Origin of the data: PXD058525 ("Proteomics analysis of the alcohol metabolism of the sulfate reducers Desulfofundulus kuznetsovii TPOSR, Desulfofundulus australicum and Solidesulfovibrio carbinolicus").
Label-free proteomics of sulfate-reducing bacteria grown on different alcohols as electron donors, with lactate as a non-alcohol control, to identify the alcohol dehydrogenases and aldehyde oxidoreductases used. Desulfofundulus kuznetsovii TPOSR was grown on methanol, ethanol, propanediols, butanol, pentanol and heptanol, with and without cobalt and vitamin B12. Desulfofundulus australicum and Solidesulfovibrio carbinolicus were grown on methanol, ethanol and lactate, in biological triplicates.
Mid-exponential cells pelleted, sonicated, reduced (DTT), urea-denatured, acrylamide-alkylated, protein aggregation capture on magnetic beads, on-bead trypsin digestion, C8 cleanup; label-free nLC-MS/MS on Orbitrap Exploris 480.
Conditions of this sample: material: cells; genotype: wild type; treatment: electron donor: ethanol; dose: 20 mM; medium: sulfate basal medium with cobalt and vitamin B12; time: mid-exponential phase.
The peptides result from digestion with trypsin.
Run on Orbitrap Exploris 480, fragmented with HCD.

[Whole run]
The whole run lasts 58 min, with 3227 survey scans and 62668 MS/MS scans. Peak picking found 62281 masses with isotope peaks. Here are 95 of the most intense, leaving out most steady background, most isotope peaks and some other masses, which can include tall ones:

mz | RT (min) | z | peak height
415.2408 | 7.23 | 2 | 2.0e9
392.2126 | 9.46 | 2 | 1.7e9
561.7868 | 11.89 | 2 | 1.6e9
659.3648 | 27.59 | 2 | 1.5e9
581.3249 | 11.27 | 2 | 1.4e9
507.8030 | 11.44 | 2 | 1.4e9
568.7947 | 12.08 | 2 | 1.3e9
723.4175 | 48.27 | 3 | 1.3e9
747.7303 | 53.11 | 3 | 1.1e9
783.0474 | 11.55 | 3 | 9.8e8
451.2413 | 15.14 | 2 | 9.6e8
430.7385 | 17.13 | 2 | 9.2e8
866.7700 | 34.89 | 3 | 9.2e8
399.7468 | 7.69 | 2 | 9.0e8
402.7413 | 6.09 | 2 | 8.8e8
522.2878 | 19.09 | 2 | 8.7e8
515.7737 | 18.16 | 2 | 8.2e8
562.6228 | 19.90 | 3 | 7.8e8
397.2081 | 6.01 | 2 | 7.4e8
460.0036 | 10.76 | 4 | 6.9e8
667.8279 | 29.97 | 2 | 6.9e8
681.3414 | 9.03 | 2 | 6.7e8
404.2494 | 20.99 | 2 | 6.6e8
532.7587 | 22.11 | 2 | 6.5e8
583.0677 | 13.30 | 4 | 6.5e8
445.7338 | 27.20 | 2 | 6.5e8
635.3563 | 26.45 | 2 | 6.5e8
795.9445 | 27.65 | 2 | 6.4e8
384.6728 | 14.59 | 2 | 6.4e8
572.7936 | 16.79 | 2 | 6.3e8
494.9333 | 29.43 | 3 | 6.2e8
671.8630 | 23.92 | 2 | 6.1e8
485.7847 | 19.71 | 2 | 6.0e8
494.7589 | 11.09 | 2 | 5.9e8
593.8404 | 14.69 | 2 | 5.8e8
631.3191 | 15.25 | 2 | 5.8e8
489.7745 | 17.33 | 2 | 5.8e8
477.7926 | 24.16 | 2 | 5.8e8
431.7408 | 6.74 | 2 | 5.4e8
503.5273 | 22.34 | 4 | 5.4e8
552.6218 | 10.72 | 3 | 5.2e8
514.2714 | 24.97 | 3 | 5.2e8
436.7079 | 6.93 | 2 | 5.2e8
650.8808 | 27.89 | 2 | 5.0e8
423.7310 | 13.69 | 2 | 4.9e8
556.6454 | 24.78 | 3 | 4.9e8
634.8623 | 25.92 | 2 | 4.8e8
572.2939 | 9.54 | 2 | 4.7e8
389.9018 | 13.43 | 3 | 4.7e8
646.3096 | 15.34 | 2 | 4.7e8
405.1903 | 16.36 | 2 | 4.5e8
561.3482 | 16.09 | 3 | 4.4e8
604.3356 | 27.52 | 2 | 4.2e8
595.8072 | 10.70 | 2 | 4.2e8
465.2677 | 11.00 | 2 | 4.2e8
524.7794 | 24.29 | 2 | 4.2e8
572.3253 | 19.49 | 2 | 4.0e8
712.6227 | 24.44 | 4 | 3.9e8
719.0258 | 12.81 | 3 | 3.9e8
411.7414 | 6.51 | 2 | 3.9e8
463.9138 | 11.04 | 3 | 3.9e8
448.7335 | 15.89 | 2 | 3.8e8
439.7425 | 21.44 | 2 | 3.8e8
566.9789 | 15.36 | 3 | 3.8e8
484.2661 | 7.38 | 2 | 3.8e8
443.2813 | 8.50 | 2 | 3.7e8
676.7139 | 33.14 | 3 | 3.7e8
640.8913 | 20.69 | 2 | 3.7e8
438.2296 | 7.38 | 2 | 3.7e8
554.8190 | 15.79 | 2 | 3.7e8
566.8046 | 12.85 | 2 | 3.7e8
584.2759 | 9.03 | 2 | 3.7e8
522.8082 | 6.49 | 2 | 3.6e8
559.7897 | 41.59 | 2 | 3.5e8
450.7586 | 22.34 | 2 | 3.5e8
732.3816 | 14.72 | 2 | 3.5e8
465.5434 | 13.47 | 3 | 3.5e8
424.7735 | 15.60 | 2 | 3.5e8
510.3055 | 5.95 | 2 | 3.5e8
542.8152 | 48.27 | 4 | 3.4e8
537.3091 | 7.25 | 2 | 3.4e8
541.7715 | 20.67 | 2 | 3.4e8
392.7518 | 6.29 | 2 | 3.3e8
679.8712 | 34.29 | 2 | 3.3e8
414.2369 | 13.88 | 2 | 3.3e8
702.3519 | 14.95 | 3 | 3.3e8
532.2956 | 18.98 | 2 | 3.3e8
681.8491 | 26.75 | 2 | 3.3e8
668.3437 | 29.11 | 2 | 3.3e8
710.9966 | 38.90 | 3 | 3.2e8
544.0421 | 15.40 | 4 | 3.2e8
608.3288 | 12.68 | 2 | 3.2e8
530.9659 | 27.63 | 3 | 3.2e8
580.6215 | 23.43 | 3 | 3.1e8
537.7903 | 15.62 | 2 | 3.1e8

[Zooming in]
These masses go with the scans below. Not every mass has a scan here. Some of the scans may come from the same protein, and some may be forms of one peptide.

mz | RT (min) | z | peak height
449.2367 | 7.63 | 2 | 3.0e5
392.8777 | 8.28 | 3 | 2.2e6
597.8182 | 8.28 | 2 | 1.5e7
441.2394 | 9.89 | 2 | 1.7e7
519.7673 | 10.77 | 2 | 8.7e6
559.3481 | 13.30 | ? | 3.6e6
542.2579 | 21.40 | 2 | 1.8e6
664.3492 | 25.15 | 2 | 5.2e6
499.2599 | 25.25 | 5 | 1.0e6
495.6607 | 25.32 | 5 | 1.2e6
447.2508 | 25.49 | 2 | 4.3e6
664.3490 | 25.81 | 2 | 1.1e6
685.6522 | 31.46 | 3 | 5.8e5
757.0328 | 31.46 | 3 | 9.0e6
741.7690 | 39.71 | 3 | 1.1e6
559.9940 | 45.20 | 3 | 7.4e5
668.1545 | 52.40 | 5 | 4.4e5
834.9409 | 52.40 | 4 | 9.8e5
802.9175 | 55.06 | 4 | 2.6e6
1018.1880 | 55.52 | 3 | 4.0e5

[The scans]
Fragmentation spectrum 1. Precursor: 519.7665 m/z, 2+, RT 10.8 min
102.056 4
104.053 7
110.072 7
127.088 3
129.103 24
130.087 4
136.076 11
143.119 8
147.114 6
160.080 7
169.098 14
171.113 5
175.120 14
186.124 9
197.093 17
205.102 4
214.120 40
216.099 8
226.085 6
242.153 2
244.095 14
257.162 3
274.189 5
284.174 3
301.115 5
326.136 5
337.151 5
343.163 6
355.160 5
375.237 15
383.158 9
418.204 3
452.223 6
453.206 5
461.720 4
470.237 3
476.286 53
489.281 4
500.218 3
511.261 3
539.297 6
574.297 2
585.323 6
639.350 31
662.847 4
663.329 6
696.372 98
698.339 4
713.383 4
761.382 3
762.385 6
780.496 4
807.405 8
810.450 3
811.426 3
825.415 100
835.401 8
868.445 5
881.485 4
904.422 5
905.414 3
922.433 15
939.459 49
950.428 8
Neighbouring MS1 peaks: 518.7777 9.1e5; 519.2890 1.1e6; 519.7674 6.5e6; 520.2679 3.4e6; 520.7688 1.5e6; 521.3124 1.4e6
Fragment assignments:
102.056  imm E
136.076  imm Y
175.120  y1
186.124  a2
197.093  b2-NH3
214.120  b2
216.099  int(NE-CO)
226.085  int(NE-H2O)
244.095  int(NE)
257.162  y2-NH3
274.189  y2
301.115  int(NEG)
326.136  b3-NH3
343.163  b3
375.237  y3
383.158  b4-NH3
461.720  y8-NH3^2+
470.237  y8^2+
476.286  y4
639.350  y5
696.372  y6
807.405  y7-H2O
825.415  y7
922.433  y8-NH3
939.459  y8
Assignment: VNEGYTTVR (99%)

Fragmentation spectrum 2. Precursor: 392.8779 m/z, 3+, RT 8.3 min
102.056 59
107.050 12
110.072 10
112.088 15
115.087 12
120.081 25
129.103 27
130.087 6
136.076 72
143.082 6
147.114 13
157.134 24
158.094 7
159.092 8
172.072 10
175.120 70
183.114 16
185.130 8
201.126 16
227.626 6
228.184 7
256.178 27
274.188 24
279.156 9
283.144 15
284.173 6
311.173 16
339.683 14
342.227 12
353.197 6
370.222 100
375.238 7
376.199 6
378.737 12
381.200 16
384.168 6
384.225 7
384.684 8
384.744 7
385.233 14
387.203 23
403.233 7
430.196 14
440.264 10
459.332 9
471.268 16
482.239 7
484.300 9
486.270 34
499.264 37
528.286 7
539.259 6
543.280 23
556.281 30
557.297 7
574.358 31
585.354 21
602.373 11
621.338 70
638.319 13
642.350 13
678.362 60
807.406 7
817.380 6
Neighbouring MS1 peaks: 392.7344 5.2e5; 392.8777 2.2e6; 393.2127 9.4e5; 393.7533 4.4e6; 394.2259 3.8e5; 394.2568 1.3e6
Relative to scan 1, this peptide measures about 138.09 Da heavier. Shared peaks include that scan's y1, y2 and y3.
Fragment assignments:
102.056  imm E
112.088  imm R-NH3
136.076  imm Y
158.094  y1-NH3
175.120  y1
183.114  int(TV-H2O)
201.126  int(TV)
228.184  a2
256.178  b2
274.188  y2
311.173  y5^2+
339.683  y6^2+
342.227  a3
353.197  b3-NH3
370.222  b3
375.238  y3
387.203  p-NH3^3+
440.264  y4-H2O
471.268  a4
482.239  b4-NH3
499.264  b4
539.259  b5-NH3
556.281  b5
621.338  y5
678.362  y6
807.406  y7
Assignment: RVNEGYT[Dehydrated]TVR (85%) / RVNEGYTT[Dehydrated]VR (5%)
These differ only in where the modification sits.

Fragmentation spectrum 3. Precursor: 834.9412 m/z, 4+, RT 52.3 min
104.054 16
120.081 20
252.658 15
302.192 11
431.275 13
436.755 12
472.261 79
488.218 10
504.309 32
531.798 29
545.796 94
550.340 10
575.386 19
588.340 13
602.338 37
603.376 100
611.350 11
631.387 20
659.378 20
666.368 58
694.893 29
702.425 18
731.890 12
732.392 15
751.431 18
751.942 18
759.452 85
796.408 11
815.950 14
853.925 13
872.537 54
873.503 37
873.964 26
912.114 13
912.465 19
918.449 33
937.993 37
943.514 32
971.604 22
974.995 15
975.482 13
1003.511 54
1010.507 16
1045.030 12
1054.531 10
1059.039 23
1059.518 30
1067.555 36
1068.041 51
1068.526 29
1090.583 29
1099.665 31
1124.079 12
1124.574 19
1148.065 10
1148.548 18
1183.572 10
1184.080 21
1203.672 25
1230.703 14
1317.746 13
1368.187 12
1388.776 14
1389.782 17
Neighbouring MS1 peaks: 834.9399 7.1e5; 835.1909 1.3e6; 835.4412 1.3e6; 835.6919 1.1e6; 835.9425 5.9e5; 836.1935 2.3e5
Fragment assignments:
104.054  imm M
120.081  imm F
252.658  b4^2+
302.192  b5^2+
431.275  y4
472.261  b9^2+
488.218  int(PDGAF)
504.309  b4
545.796  b10^2+
550.340  y12^2+
602.338  b11^2+
603.376  b5
631.387  y6
659.378  y14^2+
666.368  b12^2+
694.893  y15^2+
702.425  y7
731.890  b13^2+
732.392  b13^2+ M+1
751.431  y16^2+
759.452  y8
796.408  b14^2+
815.950  y17^2+
853.925  b15^2+
872.537  y9
918.449  b16^2+
937.993  y19^2+
943.514  b9
971.604  y10
974.995  b17^2+
1003.511  y20^2+
1010.507  b18^2+
1045.030  b19-H2O^2+
1059.039  y21-NH3^2+
1067.555  y21^2+
1090.583  b10
1099.665  y12
1124.079  y22^2+
1124.574  y22^2+ M+1
1148.065  b21^2+
1183.572  b22^2+
1184.080  b22^2+ M+1
1203.672  b11
1230.703  y13
1317.746  y14
1388.776  y15
1389.782  y15 M+1
Assignment: RLPHVPDGAFIQMEDEIASMGAVIGASLAGRK (99%)

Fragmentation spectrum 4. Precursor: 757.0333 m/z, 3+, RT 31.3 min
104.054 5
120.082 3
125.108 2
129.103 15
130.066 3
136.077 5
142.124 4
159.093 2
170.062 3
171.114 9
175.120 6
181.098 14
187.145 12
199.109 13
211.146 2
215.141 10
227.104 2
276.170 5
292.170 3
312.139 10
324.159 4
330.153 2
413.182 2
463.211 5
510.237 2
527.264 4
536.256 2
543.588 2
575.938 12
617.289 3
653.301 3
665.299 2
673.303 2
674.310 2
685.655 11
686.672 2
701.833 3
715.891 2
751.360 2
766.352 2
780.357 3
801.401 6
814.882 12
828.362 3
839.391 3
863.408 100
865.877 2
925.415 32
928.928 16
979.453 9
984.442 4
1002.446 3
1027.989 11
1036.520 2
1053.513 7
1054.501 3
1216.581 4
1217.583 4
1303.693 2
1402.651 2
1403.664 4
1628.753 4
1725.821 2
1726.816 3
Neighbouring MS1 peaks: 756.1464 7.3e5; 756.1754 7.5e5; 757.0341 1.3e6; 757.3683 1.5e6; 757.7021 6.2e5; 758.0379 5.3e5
Fragment assignments:
104.054  imm M
136.077  imm Y
159.093  imm W
171.114  int(TP-CO)
175.120  y1
181.098  int(TP-H2O)
187.145  a2
199.109  int(TP)
215.141  b2
227.104  int(PE)
292.170  int(YK)
312.139  int(PTM-H2O)
324.159  int(PPE)
330.153  int(PTM)
413.182  int(PEW)
463.211  y7^2+
510.237  int(PPEW)
527.264  y8^2+
536.256  y4
653.301  y15^3+
665.299  y5
673.303  int(PPEWY)
685.655  y16^3+
701.833  y10^2+
751.360  p-NH3^3+
766.352  y11^2+
801.401  int(PPEWYK)
814.882  y12^2+
828.362  y6
863.408  y13^2+
925.415  y7
928.928  y14^2+
979.453  y15^2+
1027.989  y16^2+
1053.513  b9
1216.581  b10
1217.583  b10 M+1
1402.651  y10
1403.664  y10 M+1
1628.753  y12
1725.821  y13
1726.816  y13 M+1
Assignment: LTPTMPPEWYKPYEETMR (99%)

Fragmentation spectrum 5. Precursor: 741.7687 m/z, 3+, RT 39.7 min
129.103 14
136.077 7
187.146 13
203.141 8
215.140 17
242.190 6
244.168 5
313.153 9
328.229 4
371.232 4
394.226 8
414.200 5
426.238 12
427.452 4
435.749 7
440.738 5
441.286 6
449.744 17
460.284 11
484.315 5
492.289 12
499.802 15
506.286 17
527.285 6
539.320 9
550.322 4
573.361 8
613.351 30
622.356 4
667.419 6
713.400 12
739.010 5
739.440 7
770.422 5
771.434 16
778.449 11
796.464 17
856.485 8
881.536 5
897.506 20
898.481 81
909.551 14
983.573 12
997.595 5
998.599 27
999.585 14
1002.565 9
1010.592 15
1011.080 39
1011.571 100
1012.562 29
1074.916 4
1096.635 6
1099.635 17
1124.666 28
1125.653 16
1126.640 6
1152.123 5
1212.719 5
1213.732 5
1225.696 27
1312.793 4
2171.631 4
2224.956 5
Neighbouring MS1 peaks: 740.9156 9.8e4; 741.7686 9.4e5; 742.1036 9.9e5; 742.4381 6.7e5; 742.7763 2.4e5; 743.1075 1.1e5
Fragment assignments:
187.146  a2
203.141  y2
215.140  b2
242.190  int(LK)
313.153  int(PSQ)
371.232  int(LKE)
414.200  int(IDGQ)
426.238  int(PSQI)
440.738  b8-H2O^2+
449.744  b8^2+
460.284  y4
484.315  int(ILKE)
499.802  y9^2+
506.286  b9^2+
539.320  int(PSQIL)
550.322  y10^2+
573.361  y5
613.351  b11^2+
667.419  int(PSQILK)
713.400  b6
770.422  b7
898.481  b8
983.573  a9
998.599  y9
1002.565  b18-NH3^2+
1011.080  b18^2+
1011.571  b9
1099.635  y10
1124.666  b10
1212.719  y11
1213.732  y11 M+1
1225.696  b11
Assignment: TINRIDGQIITPSQILKEIA (99%)

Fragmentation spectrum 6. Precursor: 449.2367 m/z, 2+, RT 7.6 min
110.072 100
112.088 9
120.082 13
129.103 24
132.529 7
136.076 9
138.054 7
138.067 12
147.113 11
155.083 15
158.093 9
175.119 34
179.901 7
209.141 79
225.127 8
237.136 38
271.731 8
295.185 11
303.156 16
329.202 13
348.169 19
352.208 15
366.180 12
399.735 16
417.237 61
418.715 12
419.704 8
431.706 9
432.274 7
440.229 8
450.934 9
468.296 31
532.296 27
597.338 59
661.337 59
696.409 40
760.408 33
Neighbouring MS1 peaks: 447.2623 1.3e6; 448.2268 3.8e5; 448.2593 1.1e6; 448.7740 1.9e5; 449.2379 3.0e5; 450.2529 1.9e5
Fragment assignments:
110.072  imm H
112.088  imm R-NH3
158.093  y1-NH3
175.119  y1
209.141  a2
237.136  b2
348.169  b3-H2O
366.180  b3
417.237  p-CH4SO^2+
440.229  p-H2O^2+
468.296  y4-CH4SO
532.296  y4
597.338  y5-CH4SO
661.337  y5
696.409  y6-CH4SO
760.408  y6
Assignment: HVEPM[Oxidation]LR (99%)

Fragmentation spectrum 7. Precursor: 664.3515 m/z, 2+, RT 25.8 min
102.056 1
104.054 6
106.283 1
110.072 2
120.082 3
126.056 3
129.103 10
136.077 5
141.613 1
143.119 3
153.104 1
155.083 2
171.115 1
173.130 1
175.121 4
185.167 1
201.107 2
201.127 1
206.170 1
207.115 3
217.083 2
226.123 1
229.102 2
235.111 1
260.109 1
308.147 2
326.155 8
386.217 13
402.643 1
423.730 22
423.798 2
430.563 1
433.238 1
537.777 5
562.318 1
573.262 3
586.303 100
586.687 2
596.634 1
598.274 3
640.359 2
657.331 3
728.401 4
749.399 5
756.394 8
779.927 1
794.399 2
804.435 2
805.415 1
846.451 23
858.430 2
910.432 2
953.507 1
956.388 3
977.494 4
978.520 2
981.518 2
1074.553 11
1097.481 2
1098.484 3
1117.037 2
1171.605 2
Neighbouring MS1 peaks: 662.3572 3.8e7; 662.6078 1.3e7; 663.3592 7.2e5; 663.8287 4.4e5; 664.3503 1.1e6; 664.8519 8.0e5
Fragment assignments:
104.054  imm M
129.103  a2
136.077  imm Y
143.119  int(IG-CO)
171.115  int(IG)
175.121  y1
201.107  int(PM-CO)
229.102  int(PM)
326.155  int(PPM)
423.730  y8^2+
537.777  y10^2+
586.303  y11^2+
749.399  y7
977.494  y9
1074.553  y10
1171.605  y11
Assignment: GVPPMPPIGSGYR (99%)

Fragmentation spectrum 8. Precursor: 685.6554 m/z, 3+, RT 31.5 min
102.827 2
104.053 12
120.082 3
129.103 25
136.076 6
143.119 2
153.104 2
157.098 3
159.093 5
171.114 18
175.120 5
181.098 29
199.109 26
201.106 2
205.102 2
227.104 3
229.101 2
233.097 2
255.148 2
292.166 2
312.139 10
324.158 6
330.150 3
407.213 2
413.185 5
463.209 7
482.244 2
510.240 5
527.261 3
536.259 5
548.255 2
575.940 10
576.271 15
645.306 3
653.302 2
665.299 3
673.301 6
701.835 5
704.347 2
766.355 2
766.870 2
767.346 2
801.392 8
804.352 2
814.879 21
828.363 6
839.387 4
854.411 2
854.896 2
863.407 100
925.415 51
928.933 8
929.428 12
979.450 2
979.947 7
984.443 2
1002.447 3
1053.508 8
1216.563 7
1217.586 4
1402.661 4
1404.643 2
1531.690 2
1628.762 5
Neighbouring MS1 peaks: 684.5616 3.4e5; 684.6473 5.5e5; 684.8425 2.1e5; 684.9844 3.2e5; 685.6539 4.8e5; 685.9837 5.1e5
Relative to scan 4, this peptide measures about 214.13 Da lighter. The two peak together, so the shorter may have broken off the longer in the ion source. Shared peaks include scan 4's y10, y10^2+, y11^2+, y12, y12^2+, y13^2+, y14^2+ and y15^2+. Shifted by that mass: that scan's b9 to 839.387 (b7 here), b10 to 1002.447 (b8 here).
Fragment assignments:
104.053  imm M
136.076  imm Y
159.093  imm W
171.114  a2
175.120  y1
181.098  b2-H2O
199.109  b2
201.106  int(MP-CO)
205.102  int(TM-CO)
227.104  int(PE)
229.101  int(MP)
233.097  int(TM)
292.166  int(YK)
312.139  b3-H2O
324.158  int(PPE)
330.150  b3
407.213  y3
413.185  int(PEW)
463.209  y7^2+
510.240  int(PPEW)
527.261  y8^2+
536.259  y4
575.940  y13^3+
576.271  y13^3+ M+1
653.302  b6
665.299  y5
673.301  int(PPEWY)
701.835  y10^2+
704.347  int(PEWYK)
766.355  y11^2+
814.879  y12^2+
828.363  y6
839.387  b7
854.411  y13-H2O^2+
854.896  y13-NH3^2+
863.407  y13^2+
925.415  y7
928.933  y14^2+
929.428  y14^2+ M+1
979.450  y15^2+
984.443  b8-H2O
1002.447  b8
1053.508  y8
1216.563  y9
1402.661  y10
1531.690  y11
1628.762  y12
Assignment: PTMPPEWYKPYEETMR (99%)

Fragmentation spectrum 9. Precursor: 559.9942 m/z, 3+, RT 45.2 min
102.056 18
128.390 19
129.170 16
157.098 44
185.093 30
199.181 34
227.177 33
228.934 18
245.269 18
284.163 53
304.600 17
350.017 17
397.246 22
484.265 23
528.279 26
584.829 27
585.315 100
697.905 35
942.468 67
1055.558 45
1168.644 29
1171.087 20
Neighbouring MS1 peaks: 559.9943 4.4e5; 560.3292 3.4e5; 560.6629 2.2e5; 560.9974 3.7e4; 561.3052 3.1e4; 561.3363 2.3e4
Fragment assignments:
102.056  imm E
157.098  a2
185.093  b2
199.181  int(IL-CO)
227.177  int(IL)
284.163  b3
397.246  b4
484.265  y4
528.279  y9^2+
584.829  y10^2+
585.315  y5
697.905  y12^2+
942.468  y8
1055.558  y9
1168.644  y10
Assignment: SPVILLLDEITAHTR (99%)

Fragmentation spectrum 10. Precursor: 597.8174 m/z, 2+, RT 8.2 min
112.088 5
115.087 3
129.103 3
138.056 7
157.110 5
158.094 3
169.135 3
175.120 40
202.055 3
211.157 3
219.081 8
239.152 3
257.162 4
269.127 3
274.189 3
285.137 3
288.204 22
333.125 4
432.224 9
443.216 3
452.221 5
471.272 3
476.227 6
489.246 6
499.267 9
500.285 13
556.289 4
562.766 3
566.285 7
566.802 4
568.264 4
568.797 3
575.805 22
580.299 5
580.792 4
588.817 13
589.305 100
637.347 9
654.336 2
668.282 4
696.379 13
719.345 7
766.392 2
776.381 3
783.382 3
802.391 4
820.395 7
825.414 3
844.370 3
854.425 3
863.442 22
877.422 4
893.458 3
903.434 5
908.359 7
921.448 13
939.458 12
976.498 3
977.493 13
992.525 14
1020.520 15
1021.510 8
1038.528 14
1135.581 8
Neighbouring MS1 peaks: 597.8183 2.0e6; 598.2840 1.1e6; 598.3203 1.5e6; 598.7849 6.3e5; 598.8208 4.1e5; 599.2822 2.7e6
Against scan 2, the neutral mass is about 18.01 Da heavier. Recurring here: scan 2's b4, b5, y1 and y2. Moved by the same mass: that scan's y6 to 696.379, y7 to 825.414.
Fragment assignments:
112.088  imm R-NH3
157.110  y1-H2O
158.094  y1-NH3
175.120  y1
239.152  b2-NH3
257.162  y2-NH3
274.189  y2
452.221  b8-H2O^2+
471.272  a4
499.267  b4
556.289  b5
588.817  p-H2O^2+
589.305  p-NH3^2+
696.379  y6
719.345  b6
802.391  b7-H2O
820.395  b7
825.414  y7
893.458  a8
903.434  b8-H2O
921.448  b8
939.458  y8
992.525  a9
1020.520  b9
1021.510  y9-NH3
1038.528  y9
Assignment: RVNEGYTTVR (99%)
Further peaks fit a co-eluting peptide: AM[Oxidation]NPEHPDLR, 2+, precursor 598.28. Ions: b2 219.081, y2 288.204, b3 333.125, y4 500.285, y5 637.347, y6 766.392, y7 863.442, b8 908.359

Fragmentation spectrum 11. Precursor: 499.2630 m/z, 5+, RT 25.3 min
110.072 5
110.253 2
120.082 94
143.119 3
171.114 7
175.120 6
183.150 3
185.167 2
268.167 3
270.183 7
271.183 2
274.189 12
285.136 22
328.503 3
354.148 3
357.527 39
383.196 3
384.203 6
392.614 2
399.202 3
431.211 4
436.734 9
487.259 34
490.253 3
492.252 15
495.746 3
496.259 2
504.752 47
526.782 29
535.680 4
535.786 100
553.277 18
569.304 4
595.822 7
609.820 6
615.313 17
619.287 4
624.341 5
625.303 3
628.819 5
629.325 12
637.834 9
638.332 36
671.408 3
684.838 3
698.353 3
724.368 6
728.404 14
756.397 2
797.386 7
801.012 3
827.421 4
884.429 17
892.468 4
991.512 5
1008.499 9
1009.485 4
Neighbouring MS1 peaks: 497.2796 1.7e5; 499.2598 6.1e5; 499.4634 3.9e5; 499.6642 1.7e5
Fragment assignments:
110.072  imm H
120.082  imm F
143.119  int(GL-CO)
171.114  int(GL)
175.120  y1
268.167  int(PLG)
274.189  y2
285.136  b2
357.527  y9^3+
383.196  int(DPLG)
384.203  b3
436.734  y7^2+
487.259  y8^2+
495.746  b9-H2O^2+
504.752  b9^2+
526.782  y9-H2O^2+
535.786  y9^2+
553.277  b10^2+
609.820  b11^2+
628.819  y11-H2O^2+
629.325  y5
637.834  y11^2+
638.332  b12^2+
1008.499  b9
Assignment: FHVTGLTHDPLGFPTSRPEEVR (99%)

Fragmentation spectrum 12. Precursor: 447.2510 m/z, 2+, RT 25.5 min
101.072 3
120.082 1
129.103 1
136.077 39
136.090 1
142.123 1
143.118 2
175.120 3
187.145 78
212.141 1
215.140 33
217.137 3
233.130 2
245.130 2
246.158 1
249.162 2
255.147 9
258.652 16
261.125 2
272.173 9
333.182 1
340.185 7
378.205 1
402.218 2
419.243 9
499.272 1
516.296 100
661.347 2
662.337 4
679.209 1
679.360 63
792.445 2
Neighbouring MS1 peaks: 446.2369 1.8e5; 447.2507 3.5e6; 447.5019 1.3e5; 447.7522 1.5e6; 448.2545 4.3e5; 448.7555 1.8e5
Fragment assignments:
120.082  imm F
136.077  imm Y
175.120  y1
187.145  a2
215.140  b2
217.137  int(PF-CO)
233.130  int(YP-CO)
245.130  int(PF)
255.147  y2-NH3
258.652  y4^2+
261.125  int(YP)
272.173  y2
340.185  y5^2+
378.205  b3
402.218  y3-NH3
419.243  y3
499.272  y4-NH3
516.296  y4
662.337  y5-NH3
679.360  y5
792.445  y6
Assignment: TLYPFPR (99%)

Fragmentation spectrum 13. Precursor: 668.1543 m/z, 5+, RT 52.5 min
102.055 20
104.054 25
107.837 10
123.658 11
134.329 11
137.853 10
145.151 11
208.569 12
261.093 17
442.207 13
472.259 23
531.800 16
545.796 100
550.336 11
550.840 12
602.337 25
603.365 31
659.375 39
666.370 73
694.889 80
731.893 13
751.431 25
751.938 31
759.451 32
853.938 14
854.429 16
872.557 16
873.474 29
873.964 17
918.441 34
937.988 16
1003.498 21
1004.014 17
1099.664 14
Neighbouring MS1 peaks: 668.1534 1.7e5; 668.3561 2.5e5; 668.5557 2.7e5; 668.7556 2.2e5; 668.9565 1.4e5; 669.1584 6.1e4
The same neutral mass as scan 3, at another charge and at about the same time. The peaks in common include that scan's y8, y12, y12^2+, y14^2+, y15^2+, y16^2+, y19^2+ and y20^2+.
Fragment assignments:
102.055  imm E
104.054  imm M
261.093  int(ME)
472.259  b9^2+
545.796  b10^2+
550.336  y12^2+
550.840  y12^2+ M+1
602.337  b11^2+
603.365  b5
659.375  y14^2+
666.370  b12^2+
694.889  y15^2+
731.893  b13^2+
751.431  y16^2+
751.938  y16^2+ M+1
759.451  y8
873.474  y18^2+
918.441  b16^2+
937.988  y19^2+
1003.498  y20^2+
1099.664  y12
Assignment: RLPHVPDGAFIQMEDEIASMGAVIGASLAGRK (90%)

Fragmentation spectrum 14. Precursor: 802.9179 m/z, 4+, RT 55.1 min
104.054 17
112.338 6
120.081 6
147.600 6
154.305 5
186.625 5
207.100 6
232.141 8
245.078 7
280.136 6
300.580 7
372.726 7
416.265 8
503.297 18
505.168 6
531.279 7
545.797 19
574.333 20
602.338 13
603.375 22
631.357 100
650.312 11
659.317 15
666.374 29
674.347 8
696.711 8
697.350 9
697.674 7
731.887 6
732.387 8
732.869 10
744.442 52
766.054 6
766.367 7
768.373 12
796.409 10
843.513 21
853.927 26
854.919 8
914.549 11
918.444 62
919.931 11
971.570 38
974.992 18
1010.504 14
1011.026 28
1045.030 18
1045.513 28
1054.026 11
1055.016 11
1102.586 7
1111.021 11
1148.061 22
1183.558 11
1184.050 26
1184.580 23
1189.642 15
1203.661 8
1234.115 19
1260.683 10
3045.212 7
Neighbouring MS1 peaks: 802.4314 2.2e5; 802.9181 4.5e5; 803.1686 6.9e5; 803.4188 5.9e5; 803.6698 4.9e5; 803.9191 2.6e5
Relative to scan 13, the neutral mass is about 128.09 Da lighter. Recurring here: scan 13's b5, b10^2+, b11^2+, b12^2+, b13^2+ and b16^2+. Shifted by that mass: that scan's y8 to 631.357 (y7 here), y12 to 971.570 (y11 here).
Fragment assignments:
104.054  imm M
120.081  imm F
232.141  y2
245.078  int(ED)
372.726  y8^2+
416.265  y4
503.297  y5
531.279  b14^3+
545.797  b10^2+
574.333  y6
602.338  b11^2+
603.375  b5
631.357  y7
666.374  b12^2+
731.887  b13^2+
732.387  b13^2+ M+1
744.442  y8
796.409  b14^2+
843.513  y9
853.927  b15^2+
914.549  y10
918.444  b16^2+
971.570  y11
974.992  b17^2+
1010.504  b18^2+
1045.030  b19-H2O^2+
1045.513  b19-NH3^2+
1054.026  b19^2+
1111.021  b20-NH3^2+
1148.061  b21^2+
1183.558  b22^2+
1184.050  b22^2+ M+1
1189.642  y13
1203.661  b11
1260.683  y14
Assignment: RLPHVPDGAFIQMEDEIASMGAVIGASLAGR (99%)

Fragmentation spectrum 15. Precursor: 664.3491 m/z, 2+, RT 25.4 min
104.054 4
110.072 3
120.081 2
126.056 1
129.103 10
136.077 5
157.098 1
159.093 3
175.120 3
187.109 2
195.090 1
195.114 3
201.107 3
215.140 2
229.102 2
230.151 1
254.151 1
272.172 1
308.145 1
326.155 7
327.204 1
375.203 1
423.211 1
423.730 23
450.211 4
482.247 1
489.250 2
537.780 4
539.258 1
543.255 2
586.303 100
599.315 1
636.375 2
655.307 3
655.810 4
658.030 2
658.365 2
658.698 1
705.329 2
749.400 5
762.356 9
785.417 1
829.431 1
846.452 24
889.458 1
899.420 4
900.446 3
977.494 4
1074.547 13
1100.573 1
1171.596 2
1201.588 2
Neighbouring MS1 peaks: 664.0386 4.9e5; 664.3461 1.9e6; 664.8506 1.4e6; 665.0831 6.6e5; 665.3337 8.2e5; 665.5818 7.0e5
The same precursor as scan 7 and at about the same time. The peaks in common include that scan's y1, y7, y8^2+, y9, y10, y10^2+, y11 and y11^2+.
Fragment assignments:
104.054  imm M
129.103  a2
136.077  imm Y
157.098  b2
175.120  y1
195.114  int(PP)
201.107  int(PM-CO)
229.102  int(PM)
254.151  b3
326.155  int(PPM)
375.203  y7^2+
423.211  int(PPMP)
423.730  y8^2+
482.247  b5
489.250  y9^2+
537.780  y10^2+
539.258  y5
586.303  y11^2+
749.400  y7
829.431  y8-NH3
846.452  b9
977.494  y9
1074.547  y10
1171.596  y11
Assignment: GVPPMPPIGSGYR (99%)

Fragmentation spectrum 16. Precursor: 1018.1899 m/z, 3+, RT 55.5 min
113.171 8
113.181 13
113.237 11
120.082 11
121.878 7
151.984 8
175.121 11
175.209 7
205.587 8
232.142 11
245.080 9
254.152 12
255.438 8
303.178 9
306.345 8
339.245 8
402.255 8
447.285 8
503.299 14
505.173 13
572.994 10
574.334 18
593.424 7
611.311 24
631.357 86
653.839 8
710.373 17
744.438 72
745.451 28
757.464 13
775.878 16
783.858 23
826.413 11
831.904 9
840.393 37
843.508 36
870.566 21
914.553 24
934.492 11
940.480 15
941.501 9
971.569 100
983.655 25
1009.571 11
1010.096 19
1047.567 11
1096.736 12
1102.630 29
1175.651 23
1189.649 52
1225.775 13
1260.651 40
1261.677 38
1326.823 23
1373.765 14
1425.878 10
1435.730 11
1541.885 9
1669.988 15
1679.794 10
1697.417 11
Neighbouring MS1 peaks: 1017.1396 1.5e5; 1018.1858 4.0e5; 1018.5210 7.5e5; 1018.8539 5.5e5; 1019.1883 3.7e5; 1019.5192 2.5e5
Compared with scan 14, the neutral mass is about 156.09 Da lighter. The peaks in common include that scan's y5, y6, y7, y8, y9, y10, y11 and y13. Moved by the same mass, divided by the ion's charge: scan 14's b11 to 1047.567 (b10 here), b13^2+ to 653.839 (b12^2+ here), b15^2+ to 775.878 (b14^2+ here), b16^2+ to 840.393 (b15^2+ here).
Fragment assignments:
120.082  imm F
175.121  y1
232.142  y2
245.080  int(ED)
303.178  y3
503.299  y5
574.334  y6
631.357  y7
653.839  b12^2+
744.438  y8
775.878  b14^2+
840.393  b15^2+
843.508  y9
914.553  y10
934.492  b9
971.569  y11
1047.567  b10
1102.630  y12
1175.651  b11
1189.649  y13
1373.765  y15
1435.730  b13
1679.794  b15
Assignment: LPHVPDGAFIQMEDEIASMGAVIGASLAGR (99%)

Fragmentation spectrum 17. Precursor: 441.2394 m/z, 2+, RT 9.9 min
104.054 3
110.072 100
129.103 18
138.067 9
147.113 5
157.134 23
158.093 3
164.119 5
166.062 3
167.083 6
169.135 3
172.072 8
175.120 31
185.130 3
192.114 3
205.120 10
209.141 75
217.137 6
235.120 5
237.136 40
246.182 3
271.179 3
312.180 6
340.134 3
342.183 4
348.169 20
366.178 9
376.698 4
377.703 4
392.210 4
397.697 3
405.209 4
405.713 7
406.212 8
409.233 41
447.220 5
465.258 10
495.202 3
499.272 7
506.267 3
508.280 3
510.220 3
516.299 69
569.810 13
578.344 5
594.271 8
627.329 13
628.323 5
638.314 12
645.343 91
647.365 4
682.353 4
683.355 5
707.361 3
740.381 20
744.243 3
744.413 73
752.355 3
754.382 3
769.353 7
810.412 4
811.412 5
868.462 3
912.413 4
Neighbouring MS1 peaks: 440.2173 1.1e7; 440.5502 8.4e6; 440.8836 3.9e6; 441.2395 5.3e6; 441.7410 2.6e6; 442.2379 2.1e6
Relative to scan 6, the neutral mass is about 15.99 Da lighter. The peaks in common include that scan's b2, b3 and y1. Moved by the same mass: scan 6's y4 to 516.299, y5 to 645.343, y6 to 744.413.
Fragment assignments:
104.054  imm M
110.072  imm H
158.093  y1-NH3
175.120  y1
209.141  a2
237.136  b2
271.179  y2-NH3
348.169  b3-H2O
366.178  b3
499.272  y4-NH3
516.299  y4
594.271  b5
627.329  y5-H2O
645.343  y5
707.361  b6
744.413  y6
Assignment: HVEPMLR (99%)

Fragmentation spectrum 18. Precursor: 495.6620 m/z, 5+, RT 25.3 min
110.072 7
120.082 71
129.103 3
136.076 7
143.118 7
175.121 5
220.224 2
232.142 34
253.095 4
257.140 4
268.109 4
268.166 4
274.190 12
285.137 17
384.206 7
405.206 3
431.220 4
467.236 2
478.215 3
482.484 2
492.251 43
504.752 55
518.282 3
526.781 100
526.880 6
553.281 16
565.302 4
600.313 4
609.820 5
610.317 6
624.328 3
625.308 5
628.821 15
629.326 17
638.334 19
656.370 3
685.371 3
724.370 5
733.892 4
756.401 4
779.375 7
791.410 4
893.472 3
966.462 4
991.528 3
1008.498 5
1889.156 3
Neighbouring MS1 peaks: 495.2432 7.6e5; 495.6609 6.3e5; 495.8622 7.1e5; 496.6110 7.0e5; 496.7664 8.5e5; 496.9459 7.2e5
Against scan 11, this peptide measures about 18.00 Da lighter. Recurring here: scan 11's b9, b9^2+, b10^2+, b11^2+, b12^2+, y1, y2 and y5. Moved by the same mass, divided by the ion's charge: scan 11's y9^2+ to 526.781, y11^2+ to 628.821.
Fragment assignments:
110.072  imm H
120.082  imm F
175.121  y1
253.095  int(HD)
257.140  a2
268.166  int(PLG)
274.190  y2
285.137  b2
384.206  b3
492.251  p-NH3^5+
504.752  b9^2+
526.781  y9^2+
553.281  b10^2+
600.313  y10^2+
609.820  b11^2+
610.317  b11^2+ M+1
628.821  y11^2+
629.326  y5
638.334  b12^2+
685.371  y12^2+
733.892  y13^2+
756.401  b7
791.410  y14^2+
893.472  b8
1008.498  b9
Assignment: FHVTGLTHDPLGFPT[Dehydrated]SRPEEVR (55%) / FHVTGLTHDPLGFPTS[Dehydrated]RPEEVR (30%)
These differ only in where the modification sits.

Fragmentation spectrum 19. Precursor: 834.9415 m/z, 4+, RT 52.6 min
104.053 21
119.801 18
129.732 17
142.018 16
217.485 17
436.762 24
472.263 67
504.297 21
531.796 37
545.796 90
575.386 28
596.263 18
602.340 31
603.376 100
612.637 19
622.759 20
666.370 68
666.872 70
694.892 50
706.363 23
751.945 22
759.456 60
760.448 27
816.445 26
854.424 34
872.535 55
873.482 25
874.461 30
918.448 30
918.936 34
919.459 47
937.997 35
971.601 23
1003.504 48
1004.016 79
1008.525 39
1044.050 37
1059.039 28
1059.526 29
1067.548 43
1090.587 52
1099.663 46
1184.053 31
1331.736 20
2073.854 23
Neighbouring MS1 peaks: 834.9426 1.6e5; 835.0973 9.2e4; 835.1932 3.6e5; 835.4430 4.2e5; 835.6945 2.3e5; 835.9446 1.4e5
Same precursor as scan 3 and at about the same time. The peaks in common include that scan's y8, y9, y10, y12, y15^2+, y19^2+, y20^2+ and y21^2+.
Fragment assignments:
104.053  imm M
472.263  b9^2+
545.796  b10^2+
575.386  a5
602.340  b11^2+
603.376  b5
612.637  b16^3+
666.370  b12^2+
666.872  b12^2+ M+1
694.892  y15^2+
759.456  y8
872.535  y9
873.482  y18^2+
918.448  b16^2+
937.997  y19^2+
971.601  y10
1003.504  y20^2+
1059.039  y21-NH3^2+
1067.548  y21^2+
1090.587  b10
1099.663  y12
1331.736  b12
Assignment: RLPHVPDGAFIQMEDEIASMGAVIGASLAGRK (90%)

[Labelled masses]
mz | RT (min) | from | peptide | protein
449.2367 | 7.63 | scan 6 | HVEPM[Oxidation]LR | 2-oxoacid:acceptor oxidoreductase subunit alpha (A0A4P6HJK0)
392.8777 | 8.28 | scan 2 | RVNEGYT[Dehydrated]TVR (site uncertain) | 2-oxoacid:acceptor oxidoreductase subunit alpha (A0A4P6HJK0)
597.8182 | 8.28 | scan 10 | RVNEGYTTVR | 2-oxoacid:acceptor oxidoreductase subunit alpha (A0A4P6HJK0)
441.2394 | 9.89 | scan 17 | HVEPMLR | 2-oxoacid:acceptor oxidoreductase subunit alpha (A0A4P6HJK0)
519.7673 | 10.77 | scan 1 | VNEGYTTVR | 2-oxoacid:acceptor oxidoreductase subunit alpha (A0A4P6HJK0)
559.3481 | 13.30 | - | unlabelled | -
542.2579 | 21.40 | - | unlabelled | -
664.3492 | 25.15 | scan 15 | GVPPMPPIGSGYR | 2-oxoacid:acceptor oxidoreductase subunit alpha (A0A4P6HJK0)
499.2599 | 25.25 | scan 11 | FHVTGLTHDPLGFPTSRPEEVR | 2-oxoacid:acceptor oxidoreductase subunit alpha (A0A4P6HJK0)
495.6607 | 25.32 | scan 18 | FHVTGLTHDPLGFPT[Dehydrated]SRPEEVR (site uncertain) | 2-oxoacid:acceptor oxidoreductase subunit alpha (A0A4P6HJK0)
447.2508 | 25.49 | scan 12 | TLYPFPR | 2-oxoacid:acceptor oxidoreductase subunit alpha (A0A4P6HJK0)
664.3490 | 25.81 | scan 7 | GVPPMPPIGSGYR | 2-oxoacid:acceptor oxidoreductase subunit alpha (A0A4P6HJK0)
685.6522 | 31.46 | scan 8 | PTMPPEWYKPYEETMR | 2-oxoacid:acceptor oxidoreductase subunit alpha (A0A4P6HJK0)
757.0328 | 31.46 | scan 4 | LTPTMPPEWYKPYEETMR | 2-oxoacid:acceptor oxidoreductase subunit alpha (A0A4P6HJK0)
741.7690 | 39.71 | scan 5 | TINRIDGQIITPSQILKEIA | 2-oxoacid:acceptor oxidoreductase subunit alpha (A0A4P6HJK0)
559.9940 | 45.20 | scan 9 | SPVILLLDEITAHTR | 2-oxoacid:acceptor oxidoreductase subunit alpha (A0A4P6HJK0)
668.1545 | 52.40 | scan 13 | RLPHVPDGAFIQMEDEIASMGAVIGASLAGRK | 2-oxoacid:acceptor oxidoreductase subunit alpha (A0A4P6HJK0)
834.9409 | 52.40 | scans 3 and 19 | RLPHVPDGAFIQMEDEIASMGAVIGASLAGRK | 2-oxoacid:acceptor oxidoreductase subunit alpha (A0A4P6HJK0)
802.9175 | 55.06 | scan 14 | RLPHVPDGAFIQMEDEIASMGAVIGASLAGR | 2-oxoacid:acceptor oxidoreductase subunit alpha (A0A4P6HJK0)
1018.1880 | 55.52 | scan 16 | LPHVPDGAFIQMEDEIASMGAVIGASLAGR | 2-oxoacid:acceptor oxidoreductase subunit alpha (A0A4P6HJK0)

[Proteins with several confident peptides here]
- Scans 1, 2, 3, 4, 5, 6, 7, 8, 9, 10, 11, 12, 13, 14, 15, 16, 17, 18 and 19: 13 peptides of 2-oxoacid:acceptor oxidoreductase subunit alpha (C3Y92_08655, A0A4P6HJK0, Solidesulfovibrio carbinolicus). These scans cover residues 49-80, 170-184, 201-253, 316-322, 324-330 and 351-380 of its 380 residues.